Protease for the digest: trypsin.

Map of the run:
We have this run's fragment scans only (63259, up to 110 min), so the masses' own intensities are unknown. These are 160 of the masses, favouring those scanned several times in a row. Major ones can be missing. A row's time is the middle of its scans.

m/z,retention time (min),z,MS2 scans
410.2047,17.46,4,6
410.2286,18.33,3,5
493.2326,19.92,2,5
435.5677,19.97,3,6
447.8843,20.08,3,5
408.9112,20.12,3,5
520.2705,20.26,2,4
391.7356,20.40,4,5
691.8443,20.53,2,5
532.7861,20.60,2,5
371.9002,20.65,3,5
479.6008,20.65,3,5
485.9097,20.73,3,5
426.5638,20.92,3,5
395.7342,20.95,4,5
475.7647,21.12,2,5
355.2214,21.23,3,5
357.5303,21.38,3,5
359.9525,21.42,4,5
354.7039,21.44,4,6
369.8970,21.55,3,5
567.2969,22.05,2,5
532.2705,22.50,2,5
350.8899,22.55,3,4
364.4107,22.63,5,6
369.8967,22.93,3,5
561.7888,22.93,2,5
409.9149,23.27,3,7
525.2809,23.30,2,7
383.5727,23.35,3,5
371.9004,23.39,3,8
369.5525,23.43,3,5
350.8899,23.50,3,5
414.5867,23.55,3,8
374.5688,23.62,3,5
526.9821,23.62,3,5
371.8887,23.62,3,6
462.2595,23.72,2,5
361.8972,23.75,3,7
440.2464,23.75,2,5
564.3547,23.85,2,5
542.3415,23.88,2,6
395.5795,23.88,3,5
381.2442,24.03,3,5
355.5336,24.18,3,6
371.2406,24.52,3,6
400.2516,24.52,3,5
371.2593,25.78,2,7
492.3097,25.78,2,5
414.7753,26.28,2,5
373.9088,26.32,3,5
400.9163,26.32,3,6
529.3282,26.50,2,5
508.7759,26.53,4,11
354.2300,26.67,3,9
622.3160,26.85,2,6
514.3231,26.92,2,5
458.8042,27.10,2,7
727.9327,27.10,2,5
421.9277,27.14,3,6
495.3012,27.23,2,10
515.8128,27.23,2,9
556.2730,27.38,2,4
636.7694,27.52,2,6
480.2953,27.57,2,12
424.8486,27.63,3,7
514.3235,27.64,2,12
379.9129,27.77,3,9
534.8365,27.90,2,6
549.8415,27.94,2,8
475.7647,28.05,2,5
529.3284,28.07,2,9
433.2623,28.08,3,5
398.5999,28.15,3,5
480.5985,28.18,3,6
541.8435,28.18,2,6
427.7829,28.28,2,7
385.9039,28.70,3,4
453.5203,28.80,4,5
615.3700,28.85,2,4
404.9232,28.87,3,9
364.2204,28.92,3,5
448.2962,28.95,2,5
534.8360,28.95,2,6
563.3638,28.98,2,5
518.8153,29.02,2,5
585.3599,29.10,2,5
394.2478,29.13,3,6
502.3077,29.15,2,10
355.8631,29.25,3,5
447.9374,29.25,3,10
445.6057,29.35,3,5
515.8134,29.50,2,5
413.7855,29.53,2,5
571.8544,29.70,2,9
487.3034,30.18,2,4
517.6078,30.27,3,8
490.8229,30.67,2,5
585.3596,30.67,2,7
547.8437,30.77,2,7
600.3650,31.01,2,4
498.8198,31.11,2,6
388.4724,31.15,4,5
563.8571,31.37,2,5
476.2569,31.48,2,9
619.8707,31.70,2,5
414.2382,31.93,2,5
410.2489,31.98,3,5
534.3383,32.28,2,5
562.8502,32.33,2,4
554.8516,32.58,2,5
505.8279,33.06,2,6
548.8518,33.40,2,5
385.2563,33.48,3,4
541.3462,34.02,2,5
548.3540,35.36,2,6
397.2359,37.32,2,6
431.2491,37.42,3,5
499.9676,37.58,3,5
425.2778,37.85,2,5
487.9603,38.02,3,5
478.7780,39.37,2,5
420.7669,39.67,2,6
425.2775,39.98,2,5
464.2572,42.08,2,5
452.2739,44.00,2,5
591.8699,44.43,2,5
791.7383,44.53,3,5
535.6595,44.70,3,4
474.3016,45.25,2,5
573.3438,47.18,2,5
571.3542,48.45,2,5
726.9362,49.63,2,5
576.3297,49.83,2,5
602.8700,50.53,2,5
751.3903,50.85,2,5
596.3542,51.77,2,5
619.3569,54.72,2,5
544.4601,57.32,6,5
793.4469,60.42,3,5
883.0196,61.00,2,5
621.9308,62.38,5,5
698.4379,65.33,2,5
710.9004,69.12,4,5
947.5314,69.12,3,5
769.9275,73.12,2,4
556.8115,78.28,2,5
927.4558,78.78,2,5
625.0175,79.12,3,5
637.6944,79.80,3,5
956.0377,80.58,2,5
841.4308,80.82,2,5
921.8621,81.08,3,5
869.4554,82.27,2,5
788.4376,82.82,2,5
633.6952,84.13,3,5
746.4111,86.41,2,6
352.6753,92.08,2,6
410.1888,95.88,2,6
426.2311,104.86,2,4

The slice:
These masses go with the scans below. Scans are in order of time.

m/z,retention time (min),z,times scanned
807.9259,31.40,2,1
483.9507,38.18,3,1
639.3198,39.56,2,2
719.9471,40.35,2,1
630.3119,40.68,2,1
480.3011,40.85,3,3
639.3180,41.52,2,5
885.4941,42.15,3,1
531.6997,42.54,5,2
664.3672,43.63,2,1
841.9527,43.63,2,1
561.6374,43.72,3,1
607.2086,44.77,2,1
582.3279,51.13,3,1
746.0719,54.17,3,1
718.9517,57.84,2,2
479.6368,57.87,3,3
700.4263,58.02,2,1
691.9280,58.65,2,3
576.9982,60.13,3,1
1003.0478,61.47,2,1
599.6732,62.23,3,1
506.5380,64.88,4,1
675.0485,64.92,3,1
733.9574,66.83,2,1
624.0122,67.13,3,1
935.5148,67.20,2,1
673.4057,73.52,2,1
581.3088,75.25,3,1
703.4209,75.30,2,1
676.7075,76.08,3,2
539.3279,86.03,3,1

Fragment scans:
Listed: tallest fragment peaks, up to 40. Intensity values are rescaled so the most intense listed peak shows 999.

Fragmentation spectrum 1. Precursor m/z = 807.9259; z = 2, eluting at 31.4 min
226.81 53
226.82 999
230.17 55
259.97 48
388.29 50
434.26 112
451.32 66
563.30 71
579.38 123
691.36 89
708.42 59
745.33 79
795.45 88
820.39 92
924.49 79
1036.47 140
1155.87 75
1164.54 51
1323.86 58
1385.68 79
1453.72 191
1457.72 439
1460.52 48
Best hit: (tmtpro)-EEQESEQK(tmtpro) (very high)
Peaks accounted for: b1 = 434.26; y1 = 451.32; b2 = 563.30; y2 = 579.38; b3 = 691.36; y3 = 708.42; y4 = 795.45; b4 = 820.39; y5 = 924.49; b6 = 1036.47; b7 = 1164.54

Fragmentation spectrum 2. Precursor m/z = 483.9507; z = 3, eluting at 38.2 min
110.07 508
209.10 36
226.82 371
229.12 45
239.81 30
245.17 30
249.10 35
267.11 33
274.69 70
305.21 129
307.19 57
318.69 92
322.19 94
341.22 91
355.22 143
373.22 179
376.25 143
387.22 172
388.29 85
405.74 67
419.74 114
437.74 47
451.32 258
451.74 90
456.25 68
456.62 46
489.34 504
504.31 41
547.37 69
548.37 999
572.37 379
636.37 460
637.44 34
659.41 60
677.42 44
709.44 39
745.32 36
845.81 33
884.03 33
Best hit: (tmtpro)-ALM(ox)HEPK(tmtpro) (very high)
Peaks accounted for: imm(H) = 110.07; int. HE-18 = 249.10; int. HE = 267.11; y2^2 = 274.69; intact tag = 305.21; b1 = 376.25; b4^2 = 387.22; y1 = 451.32; b5^2 = 451.74; b2 = 489.34; y2 = 548.37; b3-64 = 572.37; b3 = 636.37; y3-18 = 659.41; y3 = 677.42; b4-64 = 709.44

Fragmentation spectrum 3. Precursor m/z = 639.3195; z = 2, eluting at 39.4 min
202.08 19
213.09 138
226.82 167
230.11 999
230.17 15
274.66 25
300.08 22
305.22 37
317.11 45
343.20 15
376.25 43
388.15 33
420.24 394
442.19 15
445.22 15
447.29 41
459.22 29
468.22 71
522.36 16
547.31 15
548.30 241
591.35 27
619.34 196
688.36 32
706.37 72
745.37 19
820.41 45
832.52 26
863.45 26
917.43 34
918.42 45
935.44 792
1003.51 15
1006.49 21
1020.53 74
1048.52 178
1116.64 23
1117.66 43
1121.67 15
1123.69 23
Best hit: (tmtpro)-N(deam)QASNDLPN (high)
Peaks accounted for: int. SN = 202.08; y2-17 = 213.09; y2 = 230.11; intact tag = 305.22; int. SND = 317.11; y3 = 343.20; int. ASND = 388.15; b1 = 420.24; b2 = 548.30; a3 = 591.35; b3 = 619.34; b4-18 = 688.36; b4 = 706.37; b5 = 820.41; b6-18 = 917.43; b6-17 = 918.42; b6 = 935.44; a7 = 1020.53; b7 = 1048.52

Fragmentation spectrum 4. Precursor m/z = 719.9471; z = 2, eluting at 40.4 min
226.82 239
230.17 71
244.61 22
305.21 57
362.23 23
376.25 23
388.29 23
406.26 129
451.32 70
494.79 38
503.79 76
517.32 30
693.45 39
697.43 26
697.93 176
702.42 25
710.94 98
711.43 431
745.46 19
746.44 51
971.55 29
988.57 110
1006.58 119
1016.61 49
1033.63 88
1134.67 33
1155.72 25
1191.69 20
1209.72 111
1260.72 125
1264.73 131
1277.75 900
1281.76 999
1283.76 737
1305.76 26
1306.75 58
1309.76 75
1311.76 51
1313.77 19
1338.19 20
Best hit: (tmtpro)-TPSRLEK(tmtpro) (low)
Peaks accounted for: intact tag = 305.21; b1 = 406.26; y1 = 451.32; b6^2 = 494.79; y6^2 = 517.32; y3 = 693.45; precursor-18^2 = 710.94; precursor-17^2 = 711.43; b4 = 746.44; b6-17 = 971.55; b6 = 988.57; y6-17 = 1016.61; y6 = 1033.63

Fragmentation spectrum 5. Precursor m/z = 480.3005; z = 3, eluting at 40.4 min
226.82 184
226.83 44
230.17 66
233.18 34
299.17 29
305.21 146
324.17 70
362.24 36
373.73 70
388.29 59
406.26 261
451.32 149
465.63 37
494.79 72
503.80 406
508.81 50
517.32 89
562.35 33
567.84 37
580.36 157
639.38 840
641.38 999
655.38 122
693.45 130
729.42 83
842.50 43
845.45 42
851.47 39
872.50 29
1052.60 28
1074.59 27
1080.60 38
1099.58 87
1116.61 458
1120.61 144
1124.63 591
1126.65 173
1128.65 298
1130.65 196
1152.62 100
Best hit: (tmtpro)-TPSRLEK(tmtpro) (high)
Peaks accounted for: intact tag = 305.21; b4^2 = 373.73; b1 = 406.26; y1 = 451.32; b6^2 = 494.79; y6-17^2 = 508.81; y6^2 = 517.32; a3 = 562.35; y2 = 580.36; y3 = 693.45; b4-17 = 729.42; b5-17 = 842.50

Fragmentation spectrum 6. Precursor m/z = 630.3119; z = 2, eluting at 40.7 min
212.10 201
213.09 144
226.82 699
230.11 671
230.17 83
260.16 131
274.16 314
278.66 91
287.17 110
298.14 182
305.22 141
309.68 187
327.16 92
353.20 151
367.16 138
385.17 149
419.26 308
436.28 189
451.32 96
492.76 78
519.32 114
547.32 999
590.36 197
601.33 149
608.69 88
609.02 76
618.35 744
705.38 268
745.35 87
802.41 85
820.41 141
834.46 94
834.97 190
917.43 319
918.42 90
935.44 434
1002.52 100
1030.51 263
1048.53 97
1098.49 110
Against scan 3, this peptide measures about 18.02 Da lighter. Recurring here: scan 3's y2. Moved by the same mass: scan 3's b5 to 802.41, b6 to 917.43, b7 to 1030.51.
Best hit: (tmtpro)-NQASN(-nh3)DLPN (moderate)
Peaks accounted for: y2-18 = 212.10; y2-17 = 213.09; y2 = 230.11; intact tag = 305.22; b1 = 419.26; a2 = 519.32; b2 = 547.32; a3 = 590.36; b3-17 = 601.33; b3 = 618.35; b4 = 705.38; b5 = 802.41; b6 = 917.43; a7 = 1002.52; b7 = 1030.51

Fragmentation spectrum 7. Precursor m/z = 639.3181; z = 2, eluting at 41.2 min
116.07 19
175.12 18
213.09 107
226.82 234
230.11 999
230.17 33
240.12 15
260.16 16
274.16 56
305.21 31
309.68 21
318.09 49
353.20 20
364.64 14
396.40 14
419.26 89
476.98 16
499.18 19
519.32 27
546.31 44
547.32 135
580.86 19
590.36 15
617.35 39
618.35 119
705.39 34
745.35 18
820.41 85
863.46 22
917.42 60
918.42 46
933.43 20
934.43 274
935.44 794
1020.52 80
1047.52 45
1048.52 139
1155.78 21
Same precursor as scan 3, but 2 min later. A modification may sit on another residue here, which would move the fragments between the two sites. Shared peaks include scan 3's b5, b6, b7 and y2.
Best hit: (tmtpro)-NQASN(deam)DLPN (very high)
Peaks accounted for: y2-17 = 213.09; y2 = 230.11; intact tag = 305.21; int. SN(deam)D = 318.09; b1 = 419.26; a2 = 519.32; b2 = 547.32; a3 = 590.36; b3 = 618.35; b4 = 705.39; b5 = 820.41; b6-18 = 917.42; b6-17 = 918.42; b6 = 935.44; a7 = 1020.52; b7 = 1048.52

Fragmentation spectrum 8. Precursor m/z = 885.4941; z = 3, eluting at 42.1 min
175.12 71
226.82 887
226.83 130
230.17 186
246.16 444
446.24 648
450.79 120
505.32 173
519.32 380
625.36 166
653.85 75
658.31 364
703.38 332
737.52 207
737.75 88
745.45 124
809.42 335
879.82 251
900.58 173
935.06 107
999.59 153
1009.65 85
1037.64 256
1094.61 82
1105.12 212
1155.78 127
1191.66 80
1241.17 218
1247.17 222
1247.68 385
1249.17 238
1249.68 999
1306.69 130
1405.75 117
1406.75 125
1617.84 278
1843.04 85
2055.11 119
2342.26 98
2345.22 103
Best hit: (tmtpro)-K(tmtpro)YHPDVSK(tmtpro)EPDAEAR (very high)
Peaks accounted for: y1 = 175.12; y2 = 246.16; y4 = 446.24; b2^2 = 450.79; b3^2 = 519.32; b5^2 = 625.36; y9^2 = 653.85; y6 = 658.31; y10^2 = 703.38; b1 = 737.52; y12^2 = 809.42; precursor-17^3 = 879.82; b2 = 900.58; a3 = 1009.65; b3 = 1037.64; b11^2 = 1105.12; y9 = 1306.69; y10 = 1405.75; y10 iso1 = 1406.75; y12 = 1617.84

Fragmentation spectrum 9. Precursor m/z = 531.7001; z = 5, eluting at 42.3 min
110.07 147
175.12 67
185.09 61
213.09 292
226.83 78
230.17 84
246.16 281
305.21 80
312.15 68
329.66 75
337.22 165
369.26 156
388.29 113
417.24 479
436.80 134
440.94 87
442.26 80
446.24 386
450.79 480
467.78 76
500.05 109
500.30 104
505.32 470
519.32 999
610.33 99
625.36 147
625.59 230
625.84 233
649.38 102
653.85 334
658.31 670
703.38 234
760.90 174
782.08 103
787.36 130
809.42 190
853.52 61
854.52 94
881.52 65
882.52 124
The same neutral mass as scan 8, in a different charge state and at about the same time. Recurring here: scan 8's b5^2, y1, y2, y4, y6, y9^2, y10^2 and y12^2.
Best hit: (tmtpro)-K(tmtpro)YHPDVSK(tmtpro)EPDAEAR (very high)
Peaks accounted for: imm(H) = 110.07; y1 = 175.12; int. PD-28 = 185.09; int. PD = 213.09; y2 = 246.16; intact tag = 305.21; int. PDV = 312.15; y6^2 = 329.66; b1^2 = 369.26; b5^3 = 417.24; y4 = 446.24; b2^2 = 450.79; b3^2 = 519.32; y8^2 = 610.33; b5^2 = 625.36; int. SK(tmtpro)E = 649.38; y9^2 = 653.85; y6 = 658.31; y10^2 = 703.38; y11^2 = 760.90; y7 = 787.36; y12^2 = 809.42

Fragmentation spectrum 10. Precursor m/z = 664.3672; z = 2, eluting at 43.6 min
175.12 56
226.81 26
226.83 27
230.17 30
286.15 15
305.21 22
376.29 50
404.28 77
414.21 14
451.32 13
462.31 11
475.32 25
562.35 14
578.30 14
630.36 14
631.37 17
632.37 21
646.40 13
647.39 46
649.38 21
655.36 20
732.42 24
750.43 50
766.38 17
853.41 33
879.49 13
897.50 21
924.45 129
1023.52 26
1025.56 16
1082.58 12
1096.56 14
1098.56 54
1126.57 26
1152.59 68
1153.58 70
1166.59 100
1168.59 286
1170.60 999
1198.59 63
Best hit: (tmtpro)-VASSTFQGAR (very high)
Peaks accounted for: y1 = 175.12; y3-17 = 286.15; intact tag = 305.21; a1 = 376.29; b1 = 404.28; y4-17 = 414.21; b2 = 475.32; b3 = 562.35; y5 = 578.30; b4-18 = 631.37; b4 = 649.38; precursor-18^2 = 655.36; b5-18 = 732.42; b5 = 750.43; y7 = 766.38; y8 = 853.41; b6-18 = 879.49; b6 = 897.50; y9 = 924.45; b7 = 1025.56; b8 = 1082.58

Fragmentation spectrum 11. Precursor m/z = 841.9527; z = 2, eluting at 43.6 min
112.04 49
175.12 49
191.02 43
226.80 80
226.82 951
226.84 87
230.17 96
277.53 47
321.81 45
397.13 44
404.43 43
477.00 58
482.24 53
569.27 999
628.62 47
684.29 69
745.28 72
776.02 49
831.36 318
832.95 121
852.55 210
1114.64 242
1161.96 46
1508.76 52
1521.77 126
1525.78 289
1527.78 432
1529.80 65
Best hit: (tmtpro)-K(tmtpro)DFN(deam)SYGSR (very high)
Peaks accounted for: y1 = 175.12; y4 = 482.24; y5 = 569.27; y6 = 684.29; y7 = 831.36; precursor-18^2 = 832.95; b2 = 852.55; b4 = 1114.64

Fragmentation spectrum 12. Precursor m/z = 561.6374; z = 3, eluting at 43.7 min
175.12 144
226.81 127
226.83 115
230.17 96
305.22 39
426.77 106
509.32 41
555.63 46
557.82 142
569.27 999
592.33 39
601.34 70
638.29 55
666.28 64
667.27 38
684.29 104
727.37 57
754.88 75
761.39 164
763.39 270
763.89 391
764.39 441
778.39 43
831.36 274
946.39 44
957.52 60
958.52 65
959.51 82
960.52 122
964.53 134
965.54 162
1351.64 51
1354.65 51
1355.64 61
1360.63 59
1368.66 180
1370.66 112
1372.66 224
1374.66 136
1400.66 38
The same neutral mass as scan 11, at another charge and at about the same time. Recurring here: scan 11's y1, y5, y6 and y7.
Best hit: (tmtpro)-K(tmtpro)DFN(deam)SYGSR (very high)
Peaks accounted for: y1 = 175.12; intact tag = 305.22; b2^2 = 426.77; precursor-18^3 = 555.63; b4^2 = 557.82; y5 = 569.27; b5-18^2 = 592.33; b5^2 = 601.34; y6-18 = 666.28; y6-17 = 667.27; y6 = 684.29; y7 = 831.36; y8 = 946.39

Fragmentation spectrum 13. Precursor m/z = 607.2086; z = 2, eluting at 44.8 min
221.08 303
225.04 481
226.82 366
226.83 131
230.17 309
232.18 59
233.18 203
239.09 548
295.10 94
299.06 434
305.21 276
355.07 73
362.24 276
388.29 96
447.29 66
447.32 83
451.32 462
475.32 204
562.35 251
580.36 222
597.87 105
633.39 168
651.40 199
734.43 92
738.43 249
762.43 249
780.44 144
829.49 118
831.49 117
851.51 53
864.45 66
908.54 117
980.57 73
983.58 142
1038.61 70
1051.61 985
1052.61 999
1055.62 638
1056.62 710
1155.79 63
Best hit: unidentified

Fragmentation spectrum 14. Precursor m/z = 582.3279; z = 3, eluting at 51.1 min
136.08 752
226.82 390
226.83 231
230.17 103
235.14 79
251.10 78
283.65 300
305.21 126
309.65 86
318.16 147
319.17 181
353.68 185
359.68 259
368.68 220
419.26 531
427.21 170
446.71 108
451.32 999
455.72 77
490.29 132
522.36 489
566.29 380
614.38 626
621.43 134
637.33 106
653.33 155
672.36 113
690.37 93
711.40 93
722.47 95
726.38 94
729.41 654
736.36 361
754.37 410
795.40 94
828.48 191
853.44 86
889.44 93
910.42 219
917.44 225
Best hit: (tmtpro)-GQM(ox)SADLTVAK(tmtpro) (very high)
Peaks accounted for: intact tag = 305.21; y1 = 451.32; b2 = 490.29; y2 = 522.36; y3 = 621.43; b3 = 637.33; y4 = 722.47; b5 = 795.40; b6 = 910.42
Another precursor seems to contribute: (tmtpro)-NM(ox)STYVDYK(tmtpro), 3+, precursor 582.31. Ions: b2 = 566.29; y2 = 614.38; b3 = 653.33; y3 = 729.41; b4 = 754.37; y4 = 828.48; b5 = 917.44

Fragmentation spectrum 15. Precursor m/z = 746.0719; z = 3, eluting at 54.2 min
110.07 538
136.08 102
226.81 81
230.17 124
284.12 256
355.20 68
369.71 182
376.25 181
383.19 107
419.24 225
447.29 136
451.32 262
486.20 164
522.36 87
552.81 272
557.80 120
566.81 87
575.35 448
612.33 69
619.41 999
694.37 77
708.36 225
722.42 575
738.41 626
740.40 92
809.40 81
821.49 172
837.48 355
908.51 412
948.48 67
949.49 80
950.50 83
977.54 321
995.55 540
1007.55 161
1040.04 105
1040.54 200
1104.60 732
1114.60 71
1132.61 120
Best hit: (tmtpro)-TRFQASWSDLAW(diox)K(tmtpro) (very low)
Peaks accounted for: b4^2 = 419.24; b4 = 837.48; b5 = 908.51; b6-18 = 977.54; b6 = 995.55

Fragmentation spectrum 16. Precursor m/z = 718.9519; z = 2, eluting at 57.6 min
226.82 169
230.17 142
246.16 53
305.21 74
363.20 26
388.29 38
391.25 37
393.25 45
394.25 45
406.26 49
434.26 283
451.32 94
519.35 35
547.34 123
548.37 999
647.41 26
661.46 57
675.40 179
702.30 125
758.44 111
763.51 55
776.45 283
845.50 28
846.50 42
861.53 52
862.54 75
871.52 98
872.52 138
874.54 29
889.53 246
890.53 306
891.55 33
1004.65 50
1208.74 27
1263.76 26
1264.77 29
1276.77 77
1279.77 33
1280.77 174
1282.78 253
Best hit: (tmtpro)-ELQTIPK(tmtpro) (very high)
Peaks accounted for: intact tag = 305.21; a1 = 406.26; b1 = 434.26; y1 = 451.32; a2 = 519.35; b2 = 547.34; y2 = 548.37; a3 = 647.41; y3 = 661.46; b3 = 675.40; b4-18 = 758.44; b4 = 776.45; a5 = 861.53; b5-18 = 871.52; b5 = 889.53

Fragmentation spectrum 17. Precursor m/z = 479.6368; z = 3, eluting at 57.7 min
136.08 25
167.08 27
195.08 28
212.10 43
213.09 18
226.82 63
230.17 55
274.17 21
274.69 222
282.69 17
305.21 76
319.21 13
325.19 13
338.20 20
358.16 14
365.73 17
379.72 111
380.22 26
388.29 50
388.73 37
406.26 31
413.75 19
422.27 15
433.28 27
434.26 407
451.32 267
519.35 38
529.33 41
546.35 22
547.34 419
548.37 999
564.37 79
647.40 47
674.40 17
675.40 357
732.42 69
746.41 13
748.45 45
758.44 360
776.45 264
The same neutral mass as scan 16, in a different charge state and at about the same time. Shared peaks include that scan's b1, b2, b3, b4, y1 and y2.
Best hit: (tmtpro)-ELQTIPK(tmtpro) (very high)
Peaks accounted for: y2^2 = 274.69; intact tag = 305.21; a1 = 406.26; b1 = 434.26; y1 = 451.32; a2 = 519.35; b2-18 = 529.33; b2 = 547.34; y2 = 548.37; a3 = 647.40; b3 = 675.40; a4 = 748.45; b4-18 = 758.44; b4 = 776.45

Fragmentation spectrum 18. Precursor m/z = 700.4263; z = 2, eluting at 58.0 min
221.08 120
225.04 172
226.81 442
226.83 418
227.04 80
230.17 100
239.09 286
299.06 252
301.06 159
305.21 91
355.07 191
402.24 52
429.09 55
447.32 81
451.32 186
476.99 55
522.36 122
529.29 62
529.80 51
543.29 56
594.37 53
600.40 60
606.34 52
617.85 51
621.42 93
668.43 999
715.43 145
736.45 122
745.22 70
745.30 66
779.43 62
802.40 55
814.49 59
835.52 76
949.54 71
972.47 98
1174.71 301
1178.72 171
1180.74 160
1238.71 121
Best hit: (tmtpro)-M(ox)IVDVAK(tmtpro) (low) / (tmtpro)-M(ox)LVDVAK(tmtpro) (very low)
These differ only by I and L, which have the same mass.
Peaks accounted for (top candidate): intact tag = 305.21; y1 = 451.32; y2 = 522.36; b3-64 = 600.40; y3 = 621.42; precursor-64^2 = 668.43; b4-64 = 715.43; y4 = 736.45; b4 = 779.43; y5 = 835.52; b6 = 949.54

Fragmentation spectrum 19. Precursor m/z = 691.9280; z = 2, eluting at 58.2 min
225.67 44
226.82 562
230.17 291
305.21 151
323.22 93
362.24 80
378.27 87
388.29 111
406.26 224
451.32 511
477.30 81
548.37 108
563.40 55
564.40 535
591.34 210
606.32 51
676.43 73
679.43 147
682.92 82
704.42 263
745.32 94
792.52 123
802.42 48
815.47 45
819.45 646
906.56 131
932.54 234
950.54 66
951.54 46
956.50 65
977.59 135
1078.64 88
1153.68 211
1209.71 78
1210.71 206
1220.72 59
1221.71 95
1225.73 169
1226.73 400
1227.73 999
Best hit: (tmtpro)-TANLDLK(tmtpro) (very high)
Peaks accounted for: intact tag = 305.21; a1 = 378.27; b1 = 406.26; y1 = 451.32; b2 = 477.30; y2 = 564.40; b3 = 591.34; a4 = 676.43; y3 = 679.43; precursor-18^2 = 682.92; b4 = 704.42; y4 = 792.52; b5 = 819.45; y5 = 906.56; b6 = 932.54; y6 = 977.59

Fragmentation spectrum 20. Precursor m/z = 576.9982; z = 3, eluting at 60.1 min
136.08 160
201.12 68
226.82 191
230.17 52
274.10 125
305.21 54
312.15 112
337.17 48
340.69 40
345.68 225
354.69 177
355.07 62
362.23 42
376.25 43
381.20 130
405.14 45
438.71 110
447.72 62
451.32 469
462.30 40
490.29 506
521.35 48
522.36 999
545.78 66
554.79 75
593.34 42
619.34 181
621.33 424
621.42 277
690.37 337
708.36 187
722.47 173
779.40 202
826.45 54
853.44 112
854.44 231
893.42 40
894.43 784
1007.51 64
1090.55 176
Relative to scan 14, the neutral mass is about 15.99 Da lighter. Shared peaks include that scan's b2, y1, y2, y3 and y4. Moved by the same mass: that scan's b3 to 621.33, b5 to 779.40, b6 to 894.43.
Best hit: (tmtpro)-GQMSADLTVAK(tmtpro) (very high)
Peaks accounted for: int. TV = 201.12; int. SAD = 274.10; intact tag = 305.21; b1 = 362.23; int. MSAD = 405.14; y1 = 451.32; a2 = 462.30; b2 = 490.29; y2 = 522.36; a3 = 593.34; b3 = 621.33; y3 = 621.42; b4 = 708.36; y4 = 722.47; b5 = 779.40; b6 = 894.43; b7 = 1007.51; b8-18 = 1090.55

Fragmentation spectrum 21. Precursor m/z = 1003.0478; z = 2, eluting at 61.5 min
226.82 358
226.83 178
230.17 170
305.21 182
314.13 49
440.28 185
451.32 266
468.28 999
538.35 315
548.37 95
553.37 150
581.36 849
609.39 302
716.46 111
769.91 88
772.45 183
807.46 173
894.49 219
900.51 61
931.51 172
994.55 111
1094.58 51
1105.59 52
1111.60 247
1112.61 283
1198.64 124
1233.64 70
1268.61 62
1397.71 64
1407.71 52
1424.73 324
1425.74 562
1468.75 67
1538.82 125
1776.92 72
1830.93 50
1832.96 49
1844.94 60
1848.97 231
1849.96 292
Best hit: (tmtpro)-YLPESPNQYASK(tmtpro) (very high)
Peaks accounted for: intact tag = 305.21; int. PES = 314.13; a1 = 440.28; y1 = 451.32; b1 = 468.28; y2 = 538.35; a2 = 553.37; b2 = 581.36; y3 = 609.39; y4 = 772.45; b4 = 807.46; b5 = 894.49; y5 = 900.51; y7-17 = 1094.58; b7 = 1105.59; y7 = 1111.60; y7 iso1 = 1112.61; y8 = 1198.64; b8 = 1233.64; y10-17 = 1407.71; y10 = 1424.73

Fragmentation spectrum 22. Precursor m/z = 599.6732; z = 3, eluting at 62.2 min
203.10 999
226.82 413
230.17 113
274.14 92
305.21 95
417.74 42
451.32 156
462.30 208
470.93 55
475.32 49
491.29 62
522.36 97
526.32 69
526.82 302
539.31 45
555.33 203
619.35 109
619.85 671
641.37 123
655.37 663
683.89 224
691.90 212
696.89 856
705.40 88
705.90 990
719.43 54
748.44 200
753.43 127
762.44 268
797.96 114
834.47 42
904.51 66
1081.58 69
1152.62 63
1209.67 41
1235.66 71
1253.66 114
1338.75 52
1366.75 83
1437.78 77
Best hit: (tmtpro)-WK(tmtpro)EGEATLAPS (very high)
Peaks accounted for: y2 = 203.10; y3 = 274.14; intact tag = 305.21; b2^2 = 462.30; b1 = 491.29; b3^2 = 526.82; b4^2 = 555.33; b5^2 = 619.85; b6^2 = 655.37; b7-18^2 = 696.89; b7^2 = 705.90; b8-18^2 = 753.43; b8^2 = 762.44; b9^2 = 797.96

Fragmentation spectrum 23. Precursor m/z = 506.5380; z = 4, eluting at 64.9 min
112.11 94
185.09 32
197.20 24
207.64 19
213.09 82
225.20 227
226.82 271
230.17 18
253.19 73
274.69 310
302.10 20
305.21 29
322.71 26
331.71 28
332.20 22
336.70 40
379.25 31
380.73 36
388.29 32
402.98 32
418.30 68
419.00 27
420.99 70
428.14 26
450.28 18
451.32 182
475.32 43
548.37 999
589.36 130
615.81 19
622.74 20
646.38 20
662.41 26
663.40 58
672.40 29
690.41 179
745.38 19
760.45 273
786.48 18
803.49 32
Best hit: (tmtpro)-LGNTLGSDGENLPK(tmtpro) (very high)
Peaks accounted for: y2^2 = 274.69; int. DGE = 302.10; intact tag = 305.21; b1 = 418.30; y1 = 451.32; b2 = 475.32; y2 = 548.37; b3 = 589.36; a4 = 662.41; b4-18 = 672.40; b4 = 690.41; b5 = 803.49

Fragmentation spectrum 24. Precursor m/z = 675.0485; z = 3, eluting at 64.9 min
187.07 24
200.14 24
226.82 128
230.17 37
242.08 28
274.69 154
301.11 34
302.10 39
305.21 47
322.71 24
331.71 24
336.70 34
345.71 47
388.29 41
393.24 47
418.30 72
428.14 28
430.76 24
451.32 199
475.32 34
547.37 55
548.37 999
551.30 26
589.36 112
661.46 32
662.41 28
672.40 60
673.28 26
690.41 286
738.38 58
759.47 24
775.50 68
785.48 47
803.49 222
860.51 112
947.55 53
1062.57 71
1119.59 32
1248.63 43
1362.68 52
The same neutral mass as scan 23, at another charge and at about the same time. The peaks in common include that scan's b1, b2, b3, b4, b5, y1, y2 and y2^2.
Best hit: (tmtpro)-LGNTLGSDGENLPK(tmtpro) (very high)
Peaks accounted for: int. GE = 187.07; y2^2 = 274.69; int. GEN = 301.11; int. DGE = 302.10; intact tag = 305.21; b1 = 418.30; y1 = 451.32; b2 = 475.32; y2 = 548.37; b3 = 589.36; y3 = 661.46; a4 = 662.41; b4-18 = 672.40; b4 = 690.41; y4 = 775.50; b5-18 = 785.48; b5 = 803.49; b6 = 860.51; b7 = 947.55; b8 = 1062.57; b9 = 1119.59; b10 = 1248.63; b11 = 1362.68

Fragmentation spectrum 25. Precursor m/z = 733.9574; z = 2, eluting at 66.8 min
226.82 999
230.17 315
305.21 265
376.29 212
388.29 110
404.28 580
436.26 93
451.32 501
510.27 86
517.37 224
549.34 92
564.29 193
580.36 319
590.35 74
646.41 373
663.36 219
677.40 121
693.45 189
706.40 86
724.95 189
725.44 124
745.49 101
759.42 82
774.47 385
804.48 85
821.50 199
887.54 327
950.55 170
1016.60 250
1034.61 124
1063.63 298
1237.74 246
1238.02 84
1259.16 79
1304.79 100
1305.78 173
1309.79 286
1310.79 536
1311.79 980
Best hit: (tmtpro)-VLEQIEK(tmtpro) (very high)
Peaks accounted for: intact tag = 305.21; a1 = 376.29; b1 = 404.28; y1 = 451.32; b2 = 517.37; y2 = 580.36; b3 = 646.41; y3 = 693.45; precursor-18^2 = 724.95; precursor-17^2 = 725.44; b4 = 774.47; y4-17 = 804.48; y4 = 821.50; b5 = 887.54; y5 = 950.55; b6 = 1016.60; y6 = 1063.63

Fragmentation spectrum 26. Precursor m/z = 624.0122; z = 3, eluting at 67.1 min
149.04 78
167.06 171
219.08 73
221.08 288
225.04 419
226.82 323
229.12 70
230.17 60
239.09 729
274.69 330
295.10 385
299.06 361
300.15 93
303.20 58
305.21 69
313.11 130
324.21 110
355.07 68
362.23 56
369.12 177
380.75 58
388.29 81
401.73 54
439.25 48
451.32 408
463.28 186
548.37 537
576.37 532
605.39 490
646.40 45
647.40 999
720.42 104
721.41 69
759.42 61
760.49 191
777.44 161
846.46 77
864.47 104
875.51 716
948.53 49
Best hit: (tmtpro)-GTLALDMSGDGPK(tmtpro) (very high)
Peaks accounted for: int. MS = 219.08; int. LD = 229.12; y2^2 = 274.69; int. ALD = 300.15; y3^2 = 303.20; intact tag = 305.21; b1 = 362.23; y1 = 451.32; b2 = 463.28; y2 = 548.37; b3 = 576.37; y3 = 605.39; b4 = 647.40; y4 = 720.42; y5-18 = 759.42; b5 = 760.49; y5 = 777.44; y6-18 = 846.46; y6 = 864.47; b6 = 875.51

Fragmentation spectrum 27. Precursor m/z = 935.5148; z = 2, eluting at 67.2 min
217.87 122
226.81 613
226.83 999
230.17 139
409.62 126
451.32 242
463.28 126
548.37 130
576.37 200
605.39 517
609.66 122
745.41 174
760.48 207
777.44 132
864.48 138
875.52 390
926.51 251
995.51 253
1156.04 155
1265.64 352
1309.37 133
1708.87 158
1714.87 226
Same neutral mass as scan 26, in a different charge state and at about the same time. Recurring here: scan 26's b3, b5, b6, y1, y2, y3, y5 and y6.
Best hit: (tmtpro)-GTLALDMSGDGPK(tmtpro) (very high)
Peaks accounted for: y1 = 451.32; b2 = 463.28; y2 = 548.37; b3 = 576.37; y3 = 605.39; b5 = 760.48; y5 = 777.44; y6 = 864.48; b6 = 875.52; precursor-18^2 = 926.51; y7 = 995.51; b10 = 1265.64

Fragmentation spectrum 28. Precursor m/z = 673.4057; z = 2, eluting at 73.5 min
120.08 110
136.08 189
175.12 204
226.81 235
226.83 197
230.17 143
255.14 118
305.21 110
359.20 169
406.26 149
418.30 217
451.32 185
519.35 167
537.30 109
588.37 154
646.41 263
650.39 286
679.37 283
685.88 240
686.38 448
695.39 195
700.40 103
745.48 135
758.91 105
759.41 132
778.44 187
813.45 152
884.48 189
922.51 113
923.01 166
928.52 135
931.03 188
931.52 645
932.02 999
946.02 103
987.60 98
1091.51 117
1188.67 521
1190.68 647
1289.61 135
Best hit: (tmtpro)-LVEVLESPR (very high)
Peaks accounted for: y1 = 175.12; y2-17 = 255.14; intact tag = 305.21; y3 = 359.20; b1 = 418.30; b3 = 646.41; y6 = 700.40; b4 = 745.48; b6 = 987.60

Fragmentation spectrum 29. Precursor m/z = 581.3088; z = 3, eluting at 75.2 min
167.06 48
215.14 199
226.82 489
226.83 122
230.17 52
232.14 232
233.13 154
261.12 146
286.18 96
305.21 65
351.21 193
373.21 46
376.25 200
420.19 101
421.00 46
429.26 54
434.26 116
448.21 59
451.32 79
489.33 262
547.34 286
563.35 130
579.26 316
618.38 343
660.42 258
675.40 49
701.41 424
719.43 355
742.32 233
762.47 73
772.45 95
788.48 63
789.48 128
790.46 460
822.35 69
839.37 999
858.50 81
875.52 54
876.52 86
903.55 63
Best hit: (tmtpro)-ALETALPYMTDGR (very high)
Peaks accounted for: y2 = 232.14; int. PY-28 = 233.13; int. PY = 261.12; int. TAL = 286.18; intact tag = 305.21; b1 = 376.25; y7^2 = 420.19; y4 = 448.21; b2 = 489.33; y5 = 579.26; b3 = 618.38; b4-18 = 701.41; b4 = 719.43; y6 = 742.32; a5 = 762.47; b5-18 = 772.45; b5 = 790.46; y7-17 = 822.35; y7 = 839.37; b6 = 903.55

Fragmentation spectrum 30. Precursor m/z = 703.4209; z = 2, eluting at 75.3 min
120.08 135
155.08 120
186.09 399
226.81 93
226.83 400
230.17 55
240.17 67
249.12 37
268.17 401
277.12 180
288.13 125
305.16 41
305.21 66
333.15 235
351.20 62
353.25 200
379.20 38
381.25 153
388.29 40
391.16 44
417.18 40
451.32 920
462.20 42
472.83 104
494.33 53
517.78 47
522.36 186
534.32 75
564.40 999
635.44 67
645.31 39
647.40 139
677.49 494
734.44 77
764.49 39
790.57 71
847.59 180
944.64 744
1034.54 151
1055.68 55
Best hit: ANFEPGLILK(tmtpro) (very high)
Peaks accounted for: imm(F) = 120.08; int. PG = 155.08; b2 = 186.09; int. FE-28 = 249.12; int. PGL = 268.17; int. FE = 277.12; a3 = 305.16; intact tag = 305.21; b3 = 333.15; int. PGLI = 381.25; int. NFE = 391.16; y1 = 451.32; b4 = 462.20; y6^2 = 472.83; int. PGLIL = 494.33; y2 = 564.40; y3 = 677.49; y4 = 790.57; y5 = 847.59; y6 = 944.64; y7-18 = 1055.68

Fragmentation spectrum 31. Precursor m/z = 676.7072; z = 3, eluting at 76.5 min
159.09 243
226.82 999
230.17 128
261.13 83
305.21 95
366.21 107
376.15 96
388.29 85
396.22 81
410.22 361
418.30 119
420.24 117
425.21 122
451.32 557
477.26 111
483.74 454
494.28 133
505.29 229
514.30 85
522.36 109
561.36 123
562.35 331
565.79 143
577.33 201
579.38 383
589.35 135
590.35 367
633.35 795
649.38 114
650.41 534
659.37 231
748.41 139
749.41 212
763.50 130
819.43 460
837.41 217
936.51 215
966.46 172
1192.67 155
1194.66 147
Best hit: (tmtpro)-AEQWM(ox)LDALAQK(tmtpro) (low) / (tmtpro)-AEQWM(ox)IDALAQK(tmtpro) (very low)
These differ only by I and L, which have the same mass.
Peaks accounted for (top candidate): imm(W) = 159.09; int. M(ox)L = 261.13; intact tag = 305.21; int. M(ox)LD = 376.15; y1 = 451.32; b2 = 505.29; y2-18 = 561.36; y2-17 = 562.35; y2 = 579.38; b3 = 633.35; y3 = 650.41; y4 = 763.50; b4 = 819.43; b5 = 966.46

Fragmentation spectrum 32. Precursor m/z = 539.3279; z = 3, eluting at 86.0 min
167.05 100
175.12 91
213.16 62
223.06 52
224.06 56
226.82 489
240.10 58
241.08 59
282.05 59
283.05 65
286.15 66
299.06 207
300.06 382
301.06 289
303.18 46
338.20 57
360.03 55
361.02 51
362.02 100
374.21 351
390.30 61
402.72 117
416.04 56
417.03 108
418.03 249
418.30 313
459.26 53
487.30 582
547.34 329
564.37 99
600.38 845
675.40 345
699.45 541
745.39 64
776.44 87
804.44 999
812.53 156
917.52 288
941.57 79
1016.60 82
Best hit: (tmtpro)-LEQELVLLAQR (very high)
Peaks accounted for: y1 = 175.12; int. LV = 213.16; y2-17 = 286.15; y2 = 303.18; y3 = 374.21; a1 = 390.30; b1 = 418.30; y4 = 487.30; b2 = 547.34; y5 = 600.38; b3 = 675.40; y6 = 699.45; a4 = 776.44; b4 = 804.44; y7 = 812.53; b5 = 917.52; y8 = 941.57; b6 = 1016.60

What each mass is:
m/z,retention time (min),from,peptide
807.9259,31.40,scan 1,(tmtpro)-EEQESEQK(tmtpro)
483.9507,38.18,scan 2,(tmtpro)-ALM(ox)HEPK(tmtpro)
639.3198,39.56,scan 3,(tmtpro)-N(deam)QASNDLPN
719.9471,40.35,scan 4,(tmtpro)-TPSRLEK(tmtpro) (uncertain)
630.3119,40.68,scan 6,(tmtpro)-NQASN(-nh3)DLPN (uncertain)
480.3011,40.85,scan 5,(tmtpro)-TPSRLEK(tmtpro)
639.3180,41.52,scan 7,(tmtpro)-NQASN(deam)DLPN
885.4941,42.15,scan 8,(tmtpro)-K(tmtpro)YHPDVSK(tmtpro)EPDAEAR
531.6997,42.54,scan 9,(tmtpro)-K(tmtpro)YHPDVSK(tmtpro)EPDAEAR
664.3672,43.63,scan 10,(tmtpro)-VASSTFQGAR
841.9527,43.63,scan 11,(tmtpro)-K(tmtpro)DFN(deam)SYGSR
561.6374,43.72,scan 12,(tmtpro)-K(tmtpro)DFN(deam)SYGSR
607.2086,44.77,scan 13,unassigned
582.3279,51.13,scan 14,(tmtpro)-GQM(ox)SADLTVAK(tmtpro)
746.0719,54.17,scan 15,(tmtpro)-TRFQASWSDLAW(diox)K(tmtpro) (only a guess)
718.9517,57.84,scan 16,(tmtpro)-ELQTIPK(tmtpro)
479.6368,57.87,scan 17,(tmtpro)-ELQTIPK(tmtpro)
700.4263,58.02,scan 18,(tmtpro)-M(ox)IVDVAK(tmtpro) (I or L uncertain)
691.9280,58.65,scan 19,(tmtpro)-TANLDLK(tmtpro)
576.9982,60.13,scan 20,(tmtpro)-GQMSADLTVAK(tmtpro)
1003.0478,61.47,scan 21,(tmtpro)-YLPESPNQYASK(tmtpro)
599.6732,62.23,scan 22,(tmtpro)-WK(tmtpro)EGEATLAPS
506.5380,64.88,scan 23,(tmtpro)-LGNTLGSDGENLPK(tmtpro)
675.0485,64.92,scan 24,(tmtpro)-LGNTLGSDGENLPK(tmtpro)
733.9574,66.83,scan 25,(tmtpro)-VLEQIEK(tmtpro)
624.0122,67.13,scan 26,(tmtpro)-GTLALDMSGDGPK(tmtpro)
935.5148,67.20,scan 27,(tmtpro)-GTLALDMSGDGPK(tmtpro)
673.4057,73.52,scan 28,(tmtpro)-LVEVLESPR
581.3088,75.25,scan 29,(tmtpro)-ALETALPYMTDGR
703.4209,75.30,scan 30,ANFEPGLILK(tmtpro)
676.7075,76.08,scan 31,(tmtpro)-AEQWM(ox)LDALAQK(tmtpro) (I or L uncertain)
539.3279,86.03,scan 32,(tmtpro)-LEQELVLLAQR